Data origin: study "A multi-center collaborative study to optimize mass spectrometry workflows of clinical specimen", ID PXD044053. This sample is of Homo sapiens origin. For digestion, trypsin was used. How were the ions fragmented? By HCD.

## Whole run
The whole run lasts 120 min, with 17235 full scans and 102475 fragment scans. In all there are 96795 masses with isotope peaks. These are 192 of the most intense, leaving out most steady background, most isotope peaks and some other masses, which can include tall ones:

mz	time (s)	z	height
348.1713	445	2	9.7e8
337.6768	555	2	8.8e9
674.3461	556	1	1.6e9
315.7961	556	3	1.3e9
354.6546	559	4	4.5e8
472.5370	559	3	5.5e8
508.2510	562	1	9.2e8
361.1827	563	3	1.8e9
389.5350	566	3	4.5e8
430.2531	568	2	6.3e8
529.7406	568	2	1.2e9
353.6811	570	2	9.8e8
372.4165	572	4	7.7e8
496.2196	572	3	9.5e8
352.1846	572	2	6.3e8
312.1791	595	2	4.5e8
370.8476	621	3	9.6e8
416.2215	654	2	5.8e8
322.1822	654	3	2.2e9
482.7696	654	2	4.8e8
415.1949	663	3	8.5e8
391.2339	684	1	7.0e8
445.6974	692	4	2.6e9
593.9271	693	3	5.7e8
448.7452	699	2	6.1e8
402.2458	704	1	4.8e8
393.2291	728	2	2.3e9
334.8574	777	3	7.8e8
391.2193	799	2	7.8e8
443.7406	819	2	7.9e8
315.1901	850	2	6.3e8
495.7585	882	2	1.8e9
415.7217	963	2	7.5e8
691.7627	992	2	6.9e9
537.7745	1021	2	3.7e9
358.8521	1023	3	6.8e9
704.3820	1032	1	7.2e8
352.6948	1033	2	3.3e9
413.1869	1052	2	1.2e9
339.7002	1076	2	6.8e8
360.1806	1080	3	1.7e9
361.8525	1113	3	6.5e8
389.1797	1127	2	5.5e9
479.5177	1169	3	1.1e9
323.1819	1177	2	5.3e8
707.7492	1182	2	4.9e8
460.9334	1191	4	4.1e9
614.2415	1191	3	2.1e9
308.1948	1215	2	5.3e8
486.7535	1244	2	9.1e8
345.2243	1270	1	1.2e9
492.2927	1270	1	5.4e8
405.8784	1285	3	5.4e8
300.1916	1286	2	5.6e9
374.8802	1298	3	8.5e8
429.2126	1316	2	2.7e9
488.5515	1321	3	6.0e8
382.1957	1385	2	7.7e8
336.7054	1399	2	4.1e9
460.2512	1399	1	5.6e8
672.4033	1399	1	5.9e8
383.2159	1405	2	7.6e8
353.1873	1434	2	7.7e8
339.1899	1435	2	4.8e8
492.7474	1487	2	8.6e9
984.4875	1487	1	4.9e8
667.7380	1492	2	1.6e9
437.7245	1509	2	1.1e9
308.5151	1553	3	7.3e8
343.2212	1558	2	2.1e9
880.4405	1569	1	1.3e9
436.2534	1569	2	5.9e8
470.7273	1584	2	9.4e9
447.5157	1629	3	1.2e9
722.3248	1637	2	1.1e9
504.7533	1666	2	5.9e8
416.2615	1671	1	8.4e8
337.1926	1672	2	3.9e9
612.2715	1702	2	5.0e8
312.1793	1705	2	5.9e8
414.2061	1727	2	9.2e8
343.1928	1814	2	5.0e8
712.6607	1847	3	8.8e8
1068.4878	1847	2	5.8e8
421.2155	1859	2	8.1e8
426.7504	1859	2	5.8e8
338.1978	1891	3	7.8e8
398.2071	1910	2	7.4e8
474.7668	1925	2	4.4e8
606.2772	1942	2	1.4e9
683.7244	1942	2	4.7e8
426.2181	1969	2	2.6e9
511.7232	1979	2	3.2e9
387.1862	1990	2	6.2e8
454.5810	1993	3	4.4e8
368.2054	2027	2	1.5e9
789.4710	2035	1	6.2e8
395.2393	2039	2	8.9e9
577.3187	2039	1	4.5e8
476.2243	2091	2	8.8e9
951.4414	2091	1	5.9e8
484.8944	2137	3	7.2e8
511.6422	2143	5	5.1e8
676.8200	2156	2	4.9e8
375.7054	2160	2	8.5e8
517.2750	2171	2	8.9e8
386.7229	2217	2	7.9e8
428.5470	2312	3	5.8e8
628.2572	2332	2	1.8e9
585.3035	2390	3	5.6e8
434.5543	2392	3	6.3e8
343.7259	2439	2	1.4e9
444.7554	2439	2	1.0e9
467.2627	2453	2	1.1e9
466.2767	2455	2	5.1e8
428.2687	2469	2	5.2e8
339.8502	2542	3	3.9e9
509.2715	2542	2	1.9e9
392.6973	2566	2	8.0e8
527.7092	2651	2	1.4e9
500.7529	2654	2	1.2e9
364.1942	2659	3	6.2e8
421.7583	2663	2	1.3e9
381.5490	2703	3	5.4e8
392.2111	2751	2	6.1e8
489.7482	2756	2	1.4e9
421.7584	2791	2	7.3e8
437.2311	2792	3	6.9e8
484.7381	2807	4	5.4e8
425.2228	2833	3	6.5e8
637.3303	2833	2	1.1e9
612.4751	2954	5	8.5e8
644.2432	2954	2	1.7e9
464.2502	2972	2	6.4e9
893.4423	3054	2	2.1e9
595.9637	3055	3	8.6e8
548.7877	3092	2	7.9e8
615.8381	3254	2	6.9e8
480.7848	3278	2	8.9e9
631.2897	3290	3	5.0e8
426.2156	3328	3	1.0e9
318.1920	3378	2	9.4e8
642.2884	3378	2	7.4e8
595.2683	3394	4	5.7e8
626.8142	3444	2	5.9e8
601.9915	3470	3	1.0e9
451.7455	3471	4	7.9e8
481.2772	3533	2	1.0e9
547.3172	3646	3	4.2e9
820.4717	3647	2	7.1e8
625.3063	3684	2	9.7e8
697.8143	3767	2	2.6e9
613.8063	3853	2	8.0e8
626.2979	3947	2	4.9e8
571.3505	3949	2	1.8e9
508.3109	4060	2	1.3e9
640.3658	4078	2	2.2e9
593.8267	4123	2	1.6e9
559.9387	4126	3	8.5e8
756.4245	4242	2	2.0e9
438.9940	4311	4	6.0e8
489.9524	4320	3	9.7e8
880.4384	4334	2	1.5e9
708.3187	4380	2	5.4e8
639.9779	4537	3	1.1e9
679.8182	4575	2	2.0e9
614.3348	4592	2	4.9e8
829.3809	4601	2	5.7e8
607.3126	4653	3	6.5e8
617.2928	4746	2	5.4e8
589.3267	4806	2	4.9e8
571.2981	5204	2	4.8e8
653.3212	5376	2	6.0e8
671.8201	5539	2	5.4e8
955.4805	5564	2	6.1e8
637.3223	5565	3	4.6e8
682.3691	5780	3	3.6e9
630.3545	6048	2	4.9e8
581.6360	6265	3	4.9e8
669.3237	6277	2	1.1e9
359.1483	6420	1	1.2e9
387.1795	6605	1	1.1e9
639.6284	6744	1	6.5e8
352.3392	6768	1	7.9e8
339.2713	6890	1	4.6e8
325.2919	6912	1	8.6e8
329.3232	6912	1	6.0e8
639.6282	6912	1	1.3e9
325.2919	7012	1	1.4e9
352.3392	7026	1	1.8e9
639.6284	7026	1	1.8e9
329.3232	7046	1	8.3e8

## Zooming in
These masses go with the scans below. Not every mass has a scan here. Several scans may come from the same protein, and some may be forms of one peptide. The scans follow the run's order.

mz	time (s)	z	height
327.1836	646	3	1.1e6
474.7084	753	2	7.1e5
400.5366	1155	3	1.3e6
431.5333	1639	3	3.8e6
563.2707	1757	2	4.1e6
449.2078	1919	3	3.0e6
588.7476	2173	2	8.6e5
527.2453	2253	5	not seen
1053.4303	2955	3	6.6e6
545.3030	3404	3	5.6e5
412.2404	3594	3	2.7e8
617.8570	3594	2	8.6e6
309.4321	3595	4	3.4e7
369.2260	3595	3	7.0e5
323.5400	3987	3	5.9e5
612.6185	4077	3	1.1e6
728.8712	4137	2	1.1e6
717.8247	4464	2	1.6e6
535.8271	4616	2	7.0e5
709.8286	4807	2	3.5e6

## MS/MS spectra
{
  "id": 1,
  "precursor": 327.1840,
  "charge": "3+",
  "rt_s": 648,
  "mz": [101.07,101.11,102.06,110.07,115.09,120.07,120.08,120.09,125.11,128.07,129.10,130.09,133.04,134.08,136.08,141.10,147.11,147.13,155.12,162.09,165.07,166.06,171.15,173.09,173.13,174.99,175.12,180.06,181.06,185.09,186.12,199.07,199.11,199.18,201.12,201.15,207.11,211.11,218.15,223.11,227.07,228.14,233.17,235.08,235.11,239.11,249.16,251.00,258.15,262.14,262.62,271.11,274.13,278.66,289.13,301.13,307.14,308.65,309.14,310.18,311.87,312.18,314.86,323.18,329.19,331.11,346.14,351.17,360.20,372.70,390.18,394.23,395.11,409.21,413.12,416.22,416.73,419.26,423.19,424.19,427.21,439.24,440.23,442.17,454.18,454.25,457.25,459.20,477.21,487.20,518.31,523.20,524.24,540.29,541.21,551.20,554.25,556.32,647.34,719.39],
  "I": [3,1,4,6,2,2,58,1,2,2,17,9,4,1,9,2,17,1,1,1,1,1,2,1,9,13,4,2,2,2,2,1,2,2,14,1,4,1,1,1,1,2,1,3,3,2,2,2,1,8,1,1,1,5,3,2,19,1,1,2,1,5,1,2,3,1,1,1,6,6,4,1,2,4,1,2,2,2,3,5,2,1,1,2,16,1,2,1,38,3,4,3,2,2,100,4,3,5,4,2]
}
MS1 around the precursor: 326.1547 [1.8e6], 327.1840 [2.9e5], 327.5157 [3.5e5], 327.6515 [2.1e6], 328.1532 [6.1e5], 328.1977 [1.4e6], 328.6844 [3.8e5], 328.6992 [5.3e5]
Possible sequences:
* FLYHK(cam)SK - 70%
* something unlisted - 30%
Assigned peaks: 101.11 (imm. K) | 110.07 (imm. H) | 120.08 (imm. F) | 129.10 (y1-H2O) | 130.09 (y1-NH3) | 136.08 (imm. Y) | 147.11 (y1) | 233.17 (a2) | 278.66 (y4^2) | 360.20 (y5^2) | 416.73 (y6^2) | 419.26 (y3) | 556.32 (y4) | 719.39 (y5)

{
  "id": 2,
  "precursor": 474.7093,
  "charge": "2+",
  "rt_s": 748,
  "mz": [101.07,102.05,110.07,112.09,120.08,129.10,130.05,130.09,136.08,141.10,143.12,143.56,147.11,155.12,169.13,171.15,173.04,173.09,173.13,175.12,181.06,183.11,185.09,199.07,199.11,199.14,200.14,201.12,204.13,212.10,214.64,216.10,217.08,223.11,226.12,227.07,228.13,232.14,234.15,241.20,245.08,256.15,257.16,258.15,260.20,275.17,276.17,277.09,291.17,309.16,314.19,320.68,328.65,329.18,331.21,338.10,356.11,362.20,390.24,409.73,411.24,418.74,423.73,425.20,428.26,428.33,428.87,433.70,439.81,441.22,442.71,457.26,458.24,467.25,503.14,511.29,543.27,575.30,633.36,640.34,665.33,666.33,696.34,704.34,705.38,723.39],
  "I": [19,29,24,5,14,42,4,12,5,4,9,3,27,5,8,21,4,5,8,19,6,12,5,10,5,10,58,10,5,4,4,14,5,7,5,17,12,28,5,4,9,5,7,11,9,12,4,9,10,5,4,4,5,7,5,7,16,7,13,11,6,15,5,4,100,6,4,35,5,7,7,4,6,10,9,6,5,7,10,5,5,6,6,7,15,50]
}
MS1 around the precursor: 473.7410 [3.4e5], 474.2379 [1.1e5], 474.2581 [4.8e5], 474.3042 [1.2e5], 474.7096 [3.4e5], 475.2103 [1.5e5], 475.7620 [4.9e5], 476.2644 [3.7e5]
Possible sequences:
* EDEM(ox)PVGR - 99%
Assigned peaks: 102.05 (a1) | 112.09 (imm. R-NH3) | 175.12 (y1) | 214.64 (y4^2) | 217.08 (a2) | 227.07 (b2-H2O) | 232.14 (y2) | 245.08 (b2) | 314.19 (y3-NH3) | 331.21 (y3) | 356.11 (b3-H2O) | 411.24 (y4-NH3) | 428.26 (y4) | 442.71 (precursor-CH4SO^2) | 503.14 (b4-H2O) | 575.30 (y5) | 640.34 (y6-CH4SO) | 704.34 (y6)

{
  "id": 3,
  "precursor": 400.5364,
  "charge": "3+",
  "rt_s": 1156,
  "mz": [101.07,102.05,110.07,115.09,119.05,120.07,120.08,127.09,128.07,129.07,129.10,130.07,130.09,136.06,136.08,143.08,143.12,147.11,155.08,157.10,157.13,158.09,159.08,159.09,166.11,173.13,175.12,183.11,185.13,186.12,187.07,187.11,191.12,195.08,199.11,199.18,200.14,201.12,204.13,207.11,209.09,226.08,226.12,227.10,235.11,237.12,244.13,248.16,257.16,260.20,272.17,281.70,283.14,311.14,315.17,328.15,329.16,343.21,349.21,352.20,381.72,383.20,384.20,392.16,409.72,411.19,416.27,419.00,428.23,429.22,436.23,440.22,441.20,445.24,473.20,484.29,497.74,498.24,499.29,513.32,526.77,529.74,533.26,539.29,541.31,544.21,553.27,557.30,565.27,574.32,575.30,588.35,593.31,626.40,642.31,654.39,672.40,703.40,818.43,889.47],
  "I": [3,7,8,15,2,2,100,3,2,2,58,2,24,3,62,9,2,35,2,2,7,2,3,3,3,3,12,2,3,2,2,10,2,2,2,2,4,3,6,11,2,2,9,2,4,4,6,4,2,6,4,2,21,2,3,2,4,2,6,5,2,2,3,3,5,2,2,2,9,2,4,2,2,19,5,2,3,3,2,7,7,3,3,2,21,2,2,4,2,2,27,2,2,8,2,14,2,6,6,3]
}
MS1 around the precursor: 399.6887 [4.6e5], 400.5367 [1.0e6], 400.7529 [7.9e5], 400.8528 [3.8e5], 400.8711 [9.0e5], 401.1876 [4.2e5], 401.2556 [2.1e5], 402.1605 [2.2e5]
Possible sequences:
* FYADKPETTK - 99%
Assigned peaks: 102.05 (imm. E) | 120.08 (imm. F) | 129.10 (y1-H2O) | 130.09 (y1-NH3) | 136.08 (imm. Y) | 147.11 (y1) | 159.08 (int AD-CO) | 187.07 (int AD) | 199.11 (int PE-CO) | 207.11 (int YA-CO) | 209.09 (int PE-H2O) | 227.10 (int PE) | 235.11 (int YA) | 244.13 (int DK) | 248.16 (y2) | 283.14 (a2) | 311.14 (b2) | 315.17 (int ADK) | 328.15 (int PET) | 349.21 (y3) | 352.20 (y6^2) | 409.72 (y7^2) | 436.23 (y8-H2O^2) | 445.24 (y8^2) | 526.77 (y9^2) | 557.30 (y5-H2O) | 575.30 (y5) | 703.40 (y6) | 818.43 (y7) | 889.47 (y8)

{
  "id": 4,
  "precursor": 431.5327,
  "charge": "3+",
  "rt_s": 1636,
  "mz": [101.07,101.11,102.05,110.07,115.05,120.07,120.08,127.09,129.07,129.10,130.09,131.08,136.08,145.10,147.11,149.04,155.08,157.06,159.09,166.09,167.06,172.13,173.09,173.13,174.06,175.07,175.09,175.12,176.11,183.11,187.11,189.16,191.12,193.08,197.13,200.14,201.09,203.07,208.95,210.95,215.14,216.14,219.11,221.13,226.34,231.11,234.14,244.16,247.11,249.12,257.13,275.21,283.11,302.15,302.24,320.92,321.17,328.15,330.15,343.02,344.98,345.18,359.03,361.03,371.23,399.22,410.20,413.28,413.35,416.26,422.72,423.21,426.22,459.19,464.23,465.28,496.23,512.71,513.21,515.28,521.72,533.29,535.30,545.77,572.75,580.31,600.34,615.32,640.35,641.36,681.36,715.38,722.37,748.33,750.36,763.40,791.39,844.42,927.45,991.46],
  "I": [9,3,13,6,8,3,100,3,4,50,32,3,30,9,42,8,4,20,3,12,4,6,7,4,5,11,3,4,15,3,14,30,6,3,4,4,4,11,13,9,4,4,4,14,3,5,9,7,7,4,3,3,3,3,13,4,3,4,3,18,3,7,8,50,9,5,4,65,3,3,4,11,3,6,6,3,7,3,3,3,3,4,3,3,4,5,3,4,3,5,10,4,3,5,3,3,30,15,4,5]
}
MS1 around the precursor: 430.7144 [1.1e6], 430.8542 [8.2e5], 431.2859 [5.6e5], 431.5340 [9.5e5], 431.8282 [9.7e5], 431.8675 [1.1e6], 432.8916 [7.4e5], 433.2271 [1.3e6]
Possible sequences:
* SDVM(ox)YTDW(kyn)KK - 90%
Assigned peaks: 101.11 (imm. K) | 129.10 (y1-H2O) | 130.09 (y1-NH3) | 136.08 (imm. Y) | 147.11 (y1) | 159.09 (imm. W) | 175.07 (a2) | 203.07 (b2) | 275.21 (y2) | 464.23 (y7-CH4SO^2) | 465.28 (y3) | 496.23 (y7^2) | 545.77 (y8^2) | 580.31 (y4) | 681.36 (y5) | 844.42 (y6) | 991.46 (y7)

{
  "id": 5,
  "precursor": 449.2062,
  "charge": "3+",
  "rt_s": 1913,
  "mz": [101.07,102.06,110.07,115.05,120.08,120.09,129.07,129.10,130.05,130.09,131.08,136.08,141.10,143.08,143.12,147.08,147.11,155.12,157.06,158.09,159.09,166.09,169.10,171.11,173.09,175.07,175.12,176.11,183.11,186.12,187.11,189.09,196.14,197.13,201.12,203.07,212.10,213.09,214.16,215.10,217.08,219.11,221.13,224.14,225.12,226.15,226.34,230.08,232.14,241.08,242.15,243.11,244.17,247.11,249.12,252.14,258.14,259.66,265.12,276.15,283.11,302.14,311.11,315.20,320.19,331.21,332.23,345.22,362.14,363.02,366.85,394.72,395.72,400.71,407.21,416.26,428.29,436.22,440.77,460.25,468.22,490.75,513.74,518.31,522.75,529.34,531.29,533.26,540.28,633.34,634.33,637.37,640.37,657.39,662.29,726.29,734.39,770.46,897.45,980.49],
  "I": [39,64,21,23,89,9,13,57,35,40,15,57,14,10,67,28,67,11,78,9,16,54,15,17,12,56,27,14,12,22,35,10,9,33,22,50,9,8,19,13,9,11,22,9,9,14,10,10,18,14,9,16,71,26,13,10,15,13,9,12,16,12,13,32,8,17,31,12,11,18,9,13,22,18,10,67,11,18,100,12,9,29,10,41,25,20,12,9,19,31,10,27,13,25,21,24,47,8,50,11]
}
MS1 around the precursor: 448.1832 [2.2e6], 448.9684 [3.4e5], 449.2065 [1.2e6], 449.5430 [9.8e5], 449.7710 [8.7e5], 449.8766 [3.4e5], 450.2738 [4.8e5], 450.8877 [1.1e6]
Compared with scan 4, this peptide measures about 53.02 Da heavier. The peaks in common include scan 4's b2 and y1. Shifted by that mass, divided by the ion's charge: that scan's y3 to 518.31, y4 to 633.34, y5 to 734.39, y6 to 897.45, y7^2 to 522.75.
Possible sequences:
* SDVM(ox)YTDWK(cam)K - 90%
Assigned peaks: 129.10 (y1-H2O) | 130.09 (y1-NH3) | 136.08 (imm. Y) | 147.11 (y1) | 159.09 (imm. W) | 175.07 (a2) | 203.07 (b2) | 259.66 (y3^2) | 302.14 (b3) | 315.20 (y2-NH3) | 332.23 (y2) | 362.14 (int DVM(ox)) | 490.75 (y7-CH4SO^2) | 513.74 (y7-H2O^2) | 518.31 (y3) | 522.75 (y7^2) | 633.34 (y4) | 734.39 (y5) | 897.45 (y6) | 980.49 (y7-CH4SO)

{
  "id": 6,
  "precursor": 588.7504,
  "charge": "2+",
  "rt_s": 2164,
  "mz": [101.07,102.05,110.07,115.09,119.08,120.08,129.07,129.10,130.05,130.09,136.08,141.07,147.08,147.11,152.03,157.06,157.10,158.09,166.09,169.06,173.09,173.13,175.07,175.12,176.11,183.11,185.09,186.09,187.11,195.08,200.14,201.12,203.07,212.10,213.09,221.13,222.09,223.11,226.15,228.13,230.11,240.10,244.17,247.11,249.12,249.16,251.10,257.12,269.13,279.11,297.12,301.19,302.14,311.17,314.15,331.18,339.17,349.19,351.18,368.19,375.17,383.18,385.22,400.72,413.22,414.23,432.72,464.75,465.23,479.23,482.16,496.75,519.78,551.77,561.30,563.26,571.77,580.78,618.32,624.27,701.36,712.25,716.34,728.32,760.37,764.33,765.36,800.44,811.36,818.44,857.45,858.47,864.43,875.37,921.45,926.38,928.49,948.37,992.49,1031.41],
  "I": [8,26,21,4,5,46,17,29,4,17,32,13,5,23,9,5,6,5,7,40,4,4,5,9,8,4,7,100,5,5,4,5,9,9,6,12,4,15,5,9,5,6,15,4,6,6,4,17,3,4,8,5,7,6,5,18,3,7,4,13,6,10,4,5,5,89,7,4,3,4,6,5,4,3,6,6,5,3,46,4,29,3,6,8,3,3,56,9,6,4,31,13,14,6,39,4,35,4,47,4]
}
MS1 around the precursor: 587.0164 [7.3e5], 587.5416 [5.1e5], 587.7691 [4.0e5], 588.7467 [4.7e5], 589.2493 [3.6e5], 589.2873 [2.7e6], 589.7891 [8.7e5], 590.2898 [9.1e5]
Possible sequences:
* SDVM(ox)YTDW(ox)K - 40%
* something unlisted - 60%
Assigned peaks: 129.10 (y1-H2O) | 130.09 (y1-NH3) | 136.08 (imm. Y) | 147.11 (y1) | 175.07 (a2) | 203.07 (b2) | 302.14 (b3) | 331.18 (y2-H2O) | 349.19 (y2) | 728.32 (y5) | 811.36 (y6-CH4SO) | 875.37 (y6)

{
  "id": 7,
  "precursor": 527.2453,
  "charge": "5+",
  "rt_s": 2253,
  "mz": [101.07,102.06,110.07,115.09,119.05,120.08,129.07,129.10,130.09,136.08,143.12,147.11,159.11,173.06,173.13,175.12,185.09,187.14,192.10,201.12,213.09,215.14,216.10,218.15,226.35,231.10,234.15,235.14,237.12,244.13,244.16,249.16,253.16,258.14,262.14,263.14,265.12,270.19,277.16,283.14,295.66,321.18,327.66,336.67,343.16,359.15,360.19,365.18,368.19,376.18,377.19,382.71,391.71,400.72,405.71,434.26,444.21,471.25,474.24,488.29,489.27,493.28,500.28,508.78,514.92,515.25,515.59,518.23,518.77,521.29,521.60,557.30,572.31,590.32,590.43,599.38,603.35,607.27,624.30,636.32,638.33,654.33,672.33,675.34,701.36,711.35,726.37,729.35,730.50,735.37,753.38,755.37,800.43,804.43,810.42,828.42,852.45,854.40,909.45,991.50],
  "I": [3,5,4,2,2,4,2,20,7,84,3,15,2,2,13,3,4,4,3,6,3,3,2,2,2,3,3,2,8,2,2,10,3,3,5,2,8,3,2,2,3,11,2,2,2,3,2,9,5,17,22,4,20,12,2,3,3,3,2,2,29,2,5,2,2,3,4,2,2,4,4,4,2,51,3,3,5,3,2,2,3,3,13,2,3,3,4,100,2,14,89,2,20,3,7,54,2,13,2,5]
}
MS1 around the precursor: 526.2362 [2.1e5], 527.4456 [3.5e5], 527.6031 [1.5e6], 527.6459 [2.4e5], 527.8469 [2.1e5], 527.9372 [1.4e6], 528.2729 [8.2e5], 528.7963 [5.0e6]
Possible sequences: none found
A peptide near this m/z would explain some peaks: LRTEGDGVYTLNDK [z=3] - 147.11 (y1) | 262.14 (y2) | 270.19 (b2) | 376.18 (y3) | 489.27 (y4) | 500.28 (b4) | 557.30 (b5) | 590.32 (y5) | 672.33 (b6) | 729.35 (b7) | 753.38 (y6) | 828.42 (b8) | 852.45 (y7)

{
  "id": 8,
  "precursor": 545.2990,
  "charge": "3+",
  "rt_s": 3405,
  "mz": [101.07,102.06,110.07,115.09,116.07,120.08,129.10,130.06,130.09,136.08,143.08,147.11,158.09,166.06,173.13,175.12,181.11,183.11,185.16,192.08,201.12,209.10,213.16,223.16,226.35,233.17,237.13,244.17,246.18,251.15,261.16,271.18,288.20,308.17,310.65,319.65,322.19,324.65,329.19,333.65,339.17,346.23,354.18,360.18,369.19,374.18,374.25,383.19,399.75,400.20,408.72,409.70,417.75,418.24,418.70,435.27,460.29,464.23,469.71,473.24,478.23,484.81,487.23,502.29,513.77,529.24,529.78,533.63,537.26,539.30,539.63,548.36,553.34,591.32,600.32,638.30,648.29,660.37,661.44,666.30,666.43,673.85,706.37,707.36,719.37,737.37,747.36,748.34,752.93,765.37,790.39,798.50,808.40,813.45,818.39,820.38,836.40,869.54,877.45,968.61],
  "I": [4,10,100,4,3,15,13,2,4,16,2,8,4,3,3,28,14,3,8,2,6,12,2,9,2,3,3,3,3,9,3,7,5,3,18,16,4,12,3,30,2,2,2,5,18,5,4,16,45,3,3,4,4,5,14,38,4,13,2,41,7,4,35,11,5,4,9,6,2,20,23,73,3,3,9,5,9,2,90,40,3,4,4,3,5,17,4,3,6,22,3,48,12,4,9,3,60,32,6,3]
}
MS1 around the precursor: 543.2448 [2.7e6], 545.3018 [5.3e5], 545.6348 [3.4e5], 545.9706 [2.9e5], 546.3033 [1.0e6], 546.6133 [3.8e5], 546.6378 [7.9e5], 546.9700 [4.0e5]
Possible sequences:
* EGGREHVAHLLFLR - 90%
Assigned peaks: 102.06 (a1) | 110.07 (imm. H) | 120.08 (imm. F) | 158.09 (y1-NH3) | 175.12 (y1) | 181.11 (int AH-CO) | 209.10 (int AH) | 223.16 (int HL-CO) | 233.17 (int LF-CO) | 237.13 (int HV) | 251.15 (int HL) | 261.16 (int LF) | 271.18 (y2-NH3) | 288.20 (y2) | 308.17 (int HVA) | 322.19 (int AHL) | 324.65 (b6-H2O^2) | 333.65 (b6^2) | 374.18 (b7-H2O^2) | 374.25 (int LLF) | 383.19 (b7^2) | 399.75 (y6^2) | 400.20 (b4) | 409.70 (b8-H2O^2) | 418.24 (y3-NH3) | 418.70 (b8^2) | 435.27 (y3) | 478.23 (b9-H2O^2) | 484.81 (y8^2) | 487.23 (b9^2) | 502.29 (y13^3) | 529.24 (b5) | 539.30 (precursor-H2O^3) | 539.63 (precursor-H2O^3 13C) | 548.36 (y4) | 553.34 (y9^2) | 591.32 (b11-H2O^2) | 600.32 (b11^2) | 638.30 (a6) | 648.29 (b6-H2O) | 661.44 (y5) | 666.30 (b6) | 673.85 (b12^2) | 737.37 (a7) | 747.36 (b7-H2O) | 748.34 (b7-NH3) | 752.93 (y13^2) | 765.37 (b7) | 798.50 (y6) | 808.40 (a8) | 818.39 (b8-H2O) | 836.40 (b8) | 869.54 (y7) | 968.61 (y8)

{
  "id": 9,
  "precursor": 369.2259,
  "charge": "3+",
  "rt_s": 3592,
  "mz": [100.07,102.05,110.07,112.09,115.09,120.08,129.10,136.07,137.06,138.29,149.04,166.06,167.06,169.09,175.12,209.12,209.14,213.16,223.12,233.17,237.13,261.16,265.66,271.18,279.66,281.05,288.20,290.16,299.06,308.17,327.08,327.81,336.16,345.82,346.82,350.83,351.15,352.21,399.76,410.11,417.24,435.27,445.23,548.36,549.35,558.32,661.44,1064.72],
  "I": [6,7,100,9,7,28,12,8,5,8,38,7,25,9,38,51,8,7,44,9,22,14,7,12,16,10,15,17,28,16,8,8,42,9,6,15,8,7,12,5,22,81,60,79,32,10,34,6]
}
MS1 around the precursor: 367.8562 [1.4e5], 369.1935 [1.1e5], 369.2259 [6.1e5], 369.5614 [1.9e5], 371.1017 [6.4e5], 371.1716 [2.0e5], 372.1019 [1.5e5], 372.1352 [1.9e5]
Against scan 8, this peptide measures about 528.22 Da lighter. Recurring here: scan 8's y1, y2, y3, y4, y5 and y6^2. Shifted by that mass, divided by the ion's charge: scan 8's b8 to 308.17 (b3 here), b9^2 to 223.12 (b4^2 here).
Possible sequences:
* HVAHLLFLR - 99%
Assigned peaks: 110.07 (imm. H) | 112.09 (imm. R-NH3) | 120.08 (imm. F) | 175.12 (y1) | 209.14 (a2) | 223.12 (b4^2) | 233.17 (int LF-CO) | 237.13 (b2) | 261.16 (int LF) | 271.18 (y2-NH3) | 279.66 (b5^2) | 288.20 (y2) | 290.16 (b3-H2O) | 308.17 (b3) | 399.76 (y6^2) | 417.24 (a4) | 435.27 (y3) | 445.23 (b4) | 548.36 (y4) | 558.32 (b5) | 661.44 (y5)

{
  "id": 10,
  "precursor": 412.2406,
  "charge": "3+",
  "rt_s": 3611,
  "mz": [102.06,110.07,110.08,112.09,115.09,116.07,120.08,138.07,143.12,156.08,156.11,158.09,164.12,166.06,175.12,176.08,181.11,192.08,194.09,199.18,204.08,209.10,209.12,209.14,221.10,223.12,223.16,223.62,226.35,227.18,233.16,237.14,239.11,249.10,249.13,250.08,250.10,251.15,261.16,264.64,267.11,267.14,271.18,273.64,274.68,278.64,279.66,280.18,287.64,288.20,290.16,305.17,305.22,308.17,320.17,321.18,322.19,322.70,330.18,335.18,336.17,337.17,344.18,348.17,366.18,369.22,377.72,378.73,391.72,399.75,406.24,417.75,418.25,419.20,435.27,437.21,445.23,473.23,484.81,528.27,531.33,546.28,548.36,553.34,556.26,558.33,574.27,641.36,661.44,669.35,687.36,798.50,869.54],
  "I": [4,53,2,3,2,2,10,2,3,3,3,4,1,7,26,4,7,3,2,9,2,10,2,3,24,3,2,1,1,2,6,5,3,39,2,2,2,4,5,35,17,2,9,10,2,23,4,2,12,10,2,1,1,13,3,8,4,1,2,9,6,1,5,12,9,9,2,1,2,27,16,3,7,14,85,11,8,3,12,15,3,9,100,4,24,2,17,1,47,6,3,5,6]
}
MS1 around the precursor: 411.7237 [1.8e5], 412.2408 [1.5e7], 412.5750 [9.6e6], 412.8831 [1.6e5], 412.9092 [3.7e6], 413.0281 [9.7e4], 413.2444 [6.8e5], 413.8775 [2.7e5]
Compared with scan 9, the neutral mass is about 129.04 Da heavier. The two peak together, so the shorter may have broken off the longer in the ion source. The peaks in common include that scan's y1, y2, y3, y4, y5 and y6^2. Shifted by that mass, divided by the ion's charge: scan 9's b2 to 366.18 (b3 here), b3 to 437.21 (b4 here), b4 to 574.27 (b5 here), b4^2 to 287.64 (b5^2 here), b5 to 687.36 (b6 here).
Possible sequences:
* EHVAHLLFLR - 99%
Assigned peaks: 102.06 (a1) | 110.07 (imm. H) | 112.09 (imm. R-NH3) | 120.08 (imm. F) | 158.09 (y1-NH3) | 175.12 (y1) | 181.11 (int AH-CO) | 199.18 (int LL-CO) | 209.10 (int AH) | 209.14 (int HV-CO) | 223.16 (int HL-CO) | 227.18 (int LL) | 233.16 (int LF-CO) | 237.14 (int HV) | 239.11 (a2) | 249.10 (b2-H2O) | 251.15 (int HL) | 261.16 (int LF) | 267.11 (b2) | 271.18 (y2-NH3) | 274.68 (y4^2) | 278.64 (b5-H2O^2) | 287.64 (b5^2) | 288.20 (y2) | 308.17 (int HVA) | 322.19 (int AHL) | 335.18 (b6-H2O^2) | 344.18 (b6^2) | 348.17 (b3-H2O) | 366.18 (b3) | 369.22 (y9^3) | 391.72 (b7-H2O^2) | 399.75 (y6^2) | 406.24 (precursor-H2O^3) | 418.25 (y3-NH3) | 419.20 (b4-H2O) | 435.27 (y3) | 437.21 (b4) | 445.23 (int HVAH) | 484.81 (y8^2) | 531.33 (y4-NH3) | 546.28 (a5) | 548.36 (y4) | 553.34 (y9^2) | 556.26 (b5-H2O) | 574.27 (b5) | 661.44 (y5) | 669.35 (b6-H2O) | 687.36 (b6) | 798.50 (y6) | 869.54 (y7)

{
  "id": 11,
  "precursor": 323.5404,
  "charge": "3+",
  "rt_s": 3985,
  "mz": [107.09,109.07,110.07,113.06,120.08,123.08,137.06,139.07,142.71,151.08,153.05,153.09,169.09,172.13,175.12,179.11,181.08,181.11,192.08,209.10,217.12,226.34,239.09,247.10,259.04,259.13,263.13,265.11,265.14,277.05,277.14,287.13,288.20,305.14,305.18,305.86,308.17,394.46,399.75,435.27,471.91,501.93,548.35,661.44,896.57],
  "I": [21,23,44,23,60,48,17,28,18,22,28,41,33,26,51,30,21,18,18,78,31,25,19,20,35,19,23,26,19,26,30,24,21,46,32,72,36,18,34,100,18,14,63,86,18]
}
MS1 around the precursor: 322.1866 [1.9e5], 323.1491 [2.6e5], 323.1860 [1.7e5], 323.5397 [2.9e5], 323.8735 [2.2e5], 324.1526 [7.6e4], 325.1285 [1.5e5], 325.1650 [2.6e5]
Compared with scan 9, the neutral mass is about 137.06 Da lighter. Recurring here: scan 9's y1, y2, y3, y4, y5 and y6^2. Moved by the same mass: that scan's b4 to 308.17 (b3 here).
Possible sequences:
* VAHLLFLR - 99%
Assigned peaks: 110.07 (imm. H) | 120.08 (imm. F) | 175.12 (y1) | 288.20 (y2) | 308.17 (b3) | 399.75 (y6^2) | 435.27 (y3) | 548.35 (y4) | 661.44 (y5)

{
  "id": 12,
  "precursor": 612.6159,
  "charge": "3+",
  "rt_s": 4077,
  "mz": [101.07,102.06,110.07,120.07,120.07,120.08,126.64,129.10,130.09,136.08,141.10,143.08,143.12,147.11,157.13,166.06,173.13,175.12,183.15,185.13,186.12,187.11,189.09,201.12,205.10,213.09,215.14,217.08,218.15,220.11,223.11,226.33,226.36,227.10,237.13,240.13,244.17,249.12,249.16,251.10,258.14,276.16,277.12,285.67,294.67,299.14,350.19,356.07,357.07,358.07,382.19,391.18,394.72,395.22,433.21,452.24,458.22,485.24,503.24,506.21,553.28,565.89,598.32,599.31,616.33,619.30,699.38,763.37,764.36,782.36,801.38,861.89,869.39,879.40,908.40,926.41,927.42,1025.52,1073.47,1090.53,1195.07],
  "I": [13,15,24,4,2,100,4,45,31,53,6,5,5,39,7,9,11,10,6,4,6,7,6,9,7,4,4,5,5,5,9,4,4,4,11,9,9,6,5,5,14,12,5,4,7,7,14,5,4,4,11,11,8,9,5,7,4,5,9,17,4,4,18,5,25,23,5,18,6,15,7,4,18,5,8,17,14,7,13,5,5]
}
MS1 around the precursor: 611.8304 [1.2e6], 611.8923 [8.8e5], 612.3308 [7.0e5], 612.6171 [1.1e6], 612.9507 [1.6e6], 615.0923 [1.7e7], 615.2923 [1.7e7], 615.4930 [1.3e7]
Possible sequences:
* DTK(cam)TLM(ox)FGSYLDDEK - 65%
* (cam)-DTKTLM(ox)FGSYLDDEK - 5%
* something unlisted - 30%
Too few site-determining ions to place the modification firmly.
Assigned peaks for the leading candidate: 102.06 (imm. E) | 120.08 (imm. F) | 129.10 (y1-H2O) | 130.09 (y1-NH3) | 136.08 (imm. Y) | 147.11 (y1) | 189.09 (a2) | 205.10 (int FG) | 215.14 (int TL) | 217.08 (b2) | 223.11 (int SY-CO) | 251.10 (int SY) | 258.14 (y2-H2O) | 276.16 (y2) | 382.19 (b6^2) | 391.18 (y3) | 485.24 (b4-H2O) | 503.24 (b4) | 506.21 (y4) | 598.32 (b5-H2O) | 599.31 (b5-NH3) | 616.33 (b5) | 619.30 (y5) | 763.37 (b6) | 782.36 (y6) | 801.38 (y13-H2O^2) | 869.39 (y7) | 908.40 (y8-H2O) | 926.41 (y8) | 1073.47 (y9)

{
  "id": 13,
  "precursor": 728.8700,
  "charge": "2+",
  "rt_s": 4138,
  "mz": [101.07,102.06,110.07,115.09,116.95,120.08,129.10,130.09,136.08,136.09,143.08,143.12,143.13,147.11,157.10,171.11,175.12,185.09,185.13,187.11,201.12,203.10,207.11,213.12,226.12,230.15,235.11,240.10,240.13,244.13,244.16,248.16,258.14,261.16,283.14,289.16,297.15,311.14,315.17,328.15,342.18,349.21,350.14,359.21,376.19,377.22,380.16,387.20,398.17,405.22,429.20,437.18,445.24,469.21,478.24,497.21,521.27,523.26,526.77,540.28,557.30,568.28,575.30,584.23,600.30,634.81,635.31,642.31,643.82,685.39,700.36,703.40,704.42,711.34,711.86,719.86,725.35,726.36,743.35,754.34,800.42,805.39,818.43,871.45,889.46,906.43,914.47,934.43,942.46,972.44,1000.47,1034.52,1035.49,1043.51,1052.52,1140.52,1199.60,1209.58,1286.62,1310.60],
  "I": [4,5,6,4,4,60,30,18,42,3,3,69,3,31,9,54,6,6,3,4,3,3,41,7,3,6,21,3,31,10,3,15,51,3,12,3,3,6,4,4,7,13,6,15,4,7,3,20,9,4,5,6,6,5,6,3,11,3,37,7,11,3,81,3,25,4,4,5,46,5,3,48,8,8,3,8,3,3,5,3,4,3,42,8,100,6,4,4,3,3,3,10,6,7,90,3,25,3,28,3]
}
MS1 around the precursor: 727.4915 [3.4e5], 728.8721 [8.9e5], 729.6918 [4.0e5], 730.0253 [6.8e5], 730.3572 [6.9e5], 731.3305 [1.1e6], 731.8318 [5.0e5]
Compared with scan 3, this peptide measures about 257.14 Da heavier. Recurring here: that scan's y2, y3, y5, y6, y7, y8, y8^2 and y9^2. Shifted by that mass: that scan's b2 to 568.28 (b5 here).
Possible sequences:
* GLSFYADKPETTK - 99%
Assigned peaks: 102.06 (imm. E) | 120.08 (imm. F) | 129.10 (y1-H2O) | 130.09 (y1-NH3) | 136.08 (imm. Y) | 143.12 (a2) | 147.11 (y1) | 171.11 (b2) | 185.09 (int TT-H2O) | 201.12 (int LS) | 203.10 (int TT) | 207.11 (int SF-CO) | 230.15 (a3) | 235.11 (int SF) | 240.13 (b3-H2O) | 244.13 (int DK) | 248.16 (y2) | 258.14 (b3) | 283.14 (int FY-CO) | 311.14 (int FY) | 315.17 (int ADK) | 328.15 (int PET) | 349.21 (y3) | 350.14 (int YAD) | 377.22 (a4) | 380.16 (int SFY-H2O) | 387.20 (b4-H2O) | 398.17 (int SFY) | 405.22 (b4) | 429.20 (int PETT) | 445.24 (y8^2) | 469.21 (int SFYA) | 497.21 (int FYAD) | 526.77 (y9^2) | 540.28 (a5) | 557.30 (y5-H2O) | 568.28 (b5) | 575.30 (y5) | 600.30 (y10^2) | 634.81 (y11-H2O^2) | 635.31 (y11-H2O^2 13C) | 643.82 (y11^2) | 685.39 (y6-H2O) | 700.36 (y12^2) | 703.40 (y6) | 754.34 (b7) | 800.42 (y7-H2O) | 818.43 (y7) | 871.45 (y8-H2O) | 889.46 (y8) | 1034.52 (y9-H2O) | 1035.49 (y9-NH3) | 1052.52 (y9) | 1199.60 (y10) | 1209.58 (b11) | 1286.62 (y11)

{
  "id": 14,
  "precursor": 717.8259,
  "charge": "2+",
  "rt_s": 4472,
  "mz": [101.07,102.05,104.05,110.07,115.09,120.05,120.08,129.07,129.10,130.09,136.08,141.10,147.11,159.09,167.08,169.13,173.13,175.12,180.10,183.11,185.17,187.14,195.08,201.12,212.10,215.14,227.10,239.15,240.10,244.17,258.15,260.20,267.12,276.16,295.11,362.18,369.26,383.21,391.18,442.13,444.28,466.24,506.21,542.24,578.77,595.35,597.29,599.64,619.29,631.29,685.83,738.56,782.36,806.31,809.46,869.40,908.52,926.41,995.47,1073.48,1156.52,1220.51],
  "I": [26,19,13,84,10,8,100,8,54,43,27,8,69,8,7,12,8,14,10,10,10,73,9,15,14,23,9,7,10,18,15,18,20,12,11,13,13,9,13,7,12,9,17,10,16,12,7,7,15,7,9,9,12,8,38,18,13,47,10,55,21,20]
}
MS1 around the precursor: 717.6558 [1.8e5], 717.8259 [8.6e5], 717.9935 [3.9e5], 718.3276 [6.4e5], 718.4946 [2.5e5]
Possible sequences:
* TLM(ox)FGSYLDDEK - 99%
Assigned peaks: 102.05 (imm. E) | 104.05 (imm. M) | 120.08 (imm. F) | 129.10 (y1-H2O) | 130.09 (y1-NH3) | 136.08 (imm. Y) | 147.11 (y1) | 187.14 (a2) | 215.14 (b2) | 258.15 (y2-H2O) | 276.16 (y2) | 362.18 (b3) | 391.18 (y3) | 506.21 (y4) | 619.29 (y5) | 782.36 (y6) | 869.40 (y7) | 926.41 (y8) | 1073.48 (y9) | 1156.52 (y10-CH4SO) | 1220.51 (y10)

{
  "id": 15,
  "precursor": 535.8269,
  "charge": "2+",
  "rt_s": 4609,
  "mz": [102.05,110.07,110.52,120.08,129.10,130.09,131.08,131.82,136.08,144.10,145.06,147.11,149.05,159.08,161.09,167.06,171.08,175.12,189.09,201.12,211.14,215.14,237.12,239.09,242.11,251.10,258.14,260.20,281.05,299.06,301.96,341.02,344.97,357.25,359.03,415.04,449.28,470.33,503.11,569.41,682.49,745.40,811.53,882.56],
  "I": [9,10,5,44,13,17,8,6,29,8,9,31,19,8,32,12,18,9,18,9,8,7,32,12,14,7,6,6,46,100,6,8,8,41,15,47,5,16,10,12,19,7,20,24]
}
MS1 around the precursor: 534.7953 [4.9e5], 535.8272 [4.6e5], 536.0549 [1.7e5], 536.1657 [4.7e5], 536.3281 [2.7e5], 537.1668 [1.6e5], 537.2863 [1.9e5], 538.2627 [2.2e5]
Possible sequences:
* TSAELVLPIK - 99%
Assigned peaks: 102.05 (imm. E) | 129.10 (y1-H2O) | 130.09 (y1-NH3) | 147.11 (y1) | 161.09 (a2) | 171.08 (b2-H2O) | 189.09 (b2) | 242.11 (b3-H2O) | 260.20 (y2) | 357.25 (y3) | 470.33 (y4) | 569.41 (y5) | 682.49 (y6) | 811.53 (y7) | 882.56 (y8)

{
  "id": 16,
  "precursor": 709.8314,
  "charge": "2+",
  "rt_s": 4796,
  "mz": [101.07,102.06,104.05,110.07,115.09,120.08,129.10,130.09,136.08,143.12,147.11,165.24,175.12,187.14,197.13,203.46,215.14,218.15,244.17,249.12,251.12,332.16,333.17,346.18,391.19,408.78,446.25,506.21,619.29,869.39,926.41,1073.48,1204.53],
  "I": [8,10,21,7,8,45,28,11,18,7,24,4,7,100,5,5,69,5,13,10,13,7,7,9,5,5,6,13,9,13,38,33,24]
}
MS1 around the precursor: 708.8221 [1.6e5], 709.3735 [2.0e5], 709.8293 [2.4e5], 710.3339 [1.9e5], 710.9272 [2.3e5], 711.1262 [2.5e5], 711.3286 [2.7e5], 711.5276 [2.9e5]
Compared with scan 14, the neutral mass is about 15.99 Da lighter. Shared peaks include that scan's b2, y1, y4, y5, y7, y8 and y9. Moved by the same mass: scan 14's b3 to 346.18, y10 to 1204.53.
Possible sequences:
* TLMFGSYLDDEK - 99%
Assigned peaks: 102.06 (imm. E) | 104.05 (imm. M) | 120.08 (imm. F) | 129.10 (y1-H2O) | 130.09 (y1-NH3) | 136.08 (imm. Y) | 147.11 (y1) | 187.14 (a2) | 215.14 (b2) | 346.18 (b3) | 506.21 (y4) | 619.29 (y5) | 869.39 (y7) | 926.41 (y8) | 1073.48 (y9) | 1204.53 (y10)

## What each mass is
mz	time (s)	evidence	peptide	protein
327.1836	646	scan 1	FLYHK(cam)SK (uncertain)	AMBP, if the peptide is right
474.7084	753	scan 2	EDEM(ox)PVGR	PTPRF
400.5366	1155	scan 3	FYADKPETTK	ORM2
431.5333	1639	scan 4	SDVM(ox)YTDW(kyn)KK	ORM2
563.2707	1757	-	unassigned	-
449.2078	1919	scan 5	SDVM(ox)YTDWK(cam)K	ORM2
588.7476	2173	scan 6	SDVM(ox)YTDW(ox)K (only a guess)	ORM2, if the peptide is right
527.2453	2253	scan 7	unassigned	-
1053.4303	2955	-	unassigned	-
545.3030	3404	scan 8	EGGREHVAHLLFLR	ORM2
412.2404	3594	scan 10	EHVAHLLFLR	ORM2
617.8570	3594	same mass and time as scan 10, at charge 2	EHVAHLLFLR	ORM2
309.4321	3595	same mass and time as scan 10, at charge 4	EHVAHLLFLR	ORM2
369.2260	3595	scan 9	HVAHLLFLR	ORM2
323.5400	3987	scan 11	VAHLLFLR	ORM2
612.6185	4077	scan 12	DTK(cam)TLM(ox)FGSYLDDEK (uncertain)	ORM2, if the peptide is right
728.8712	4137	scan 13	GLSFYADKPETTK	ORM2
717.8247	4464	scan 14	TLM(ox)FGSYLDDEK	ORM2
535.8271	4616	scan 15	TSAELVLPIK	CNTN3
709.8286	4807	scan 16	TLMFGSYLDDEK	ORM2

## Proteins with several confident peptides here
- Scans 3, 4, 5, 8, 9, 10, 11, 13, 14 and 16: 8 peptides of Alpha-1-acid glycoprotein 2 (ORM2, P19652). These scans cover residues 110-123, 127-138, 141-153 and 171-180 of its 201 residues. Scans 6 and 12 may belong here too.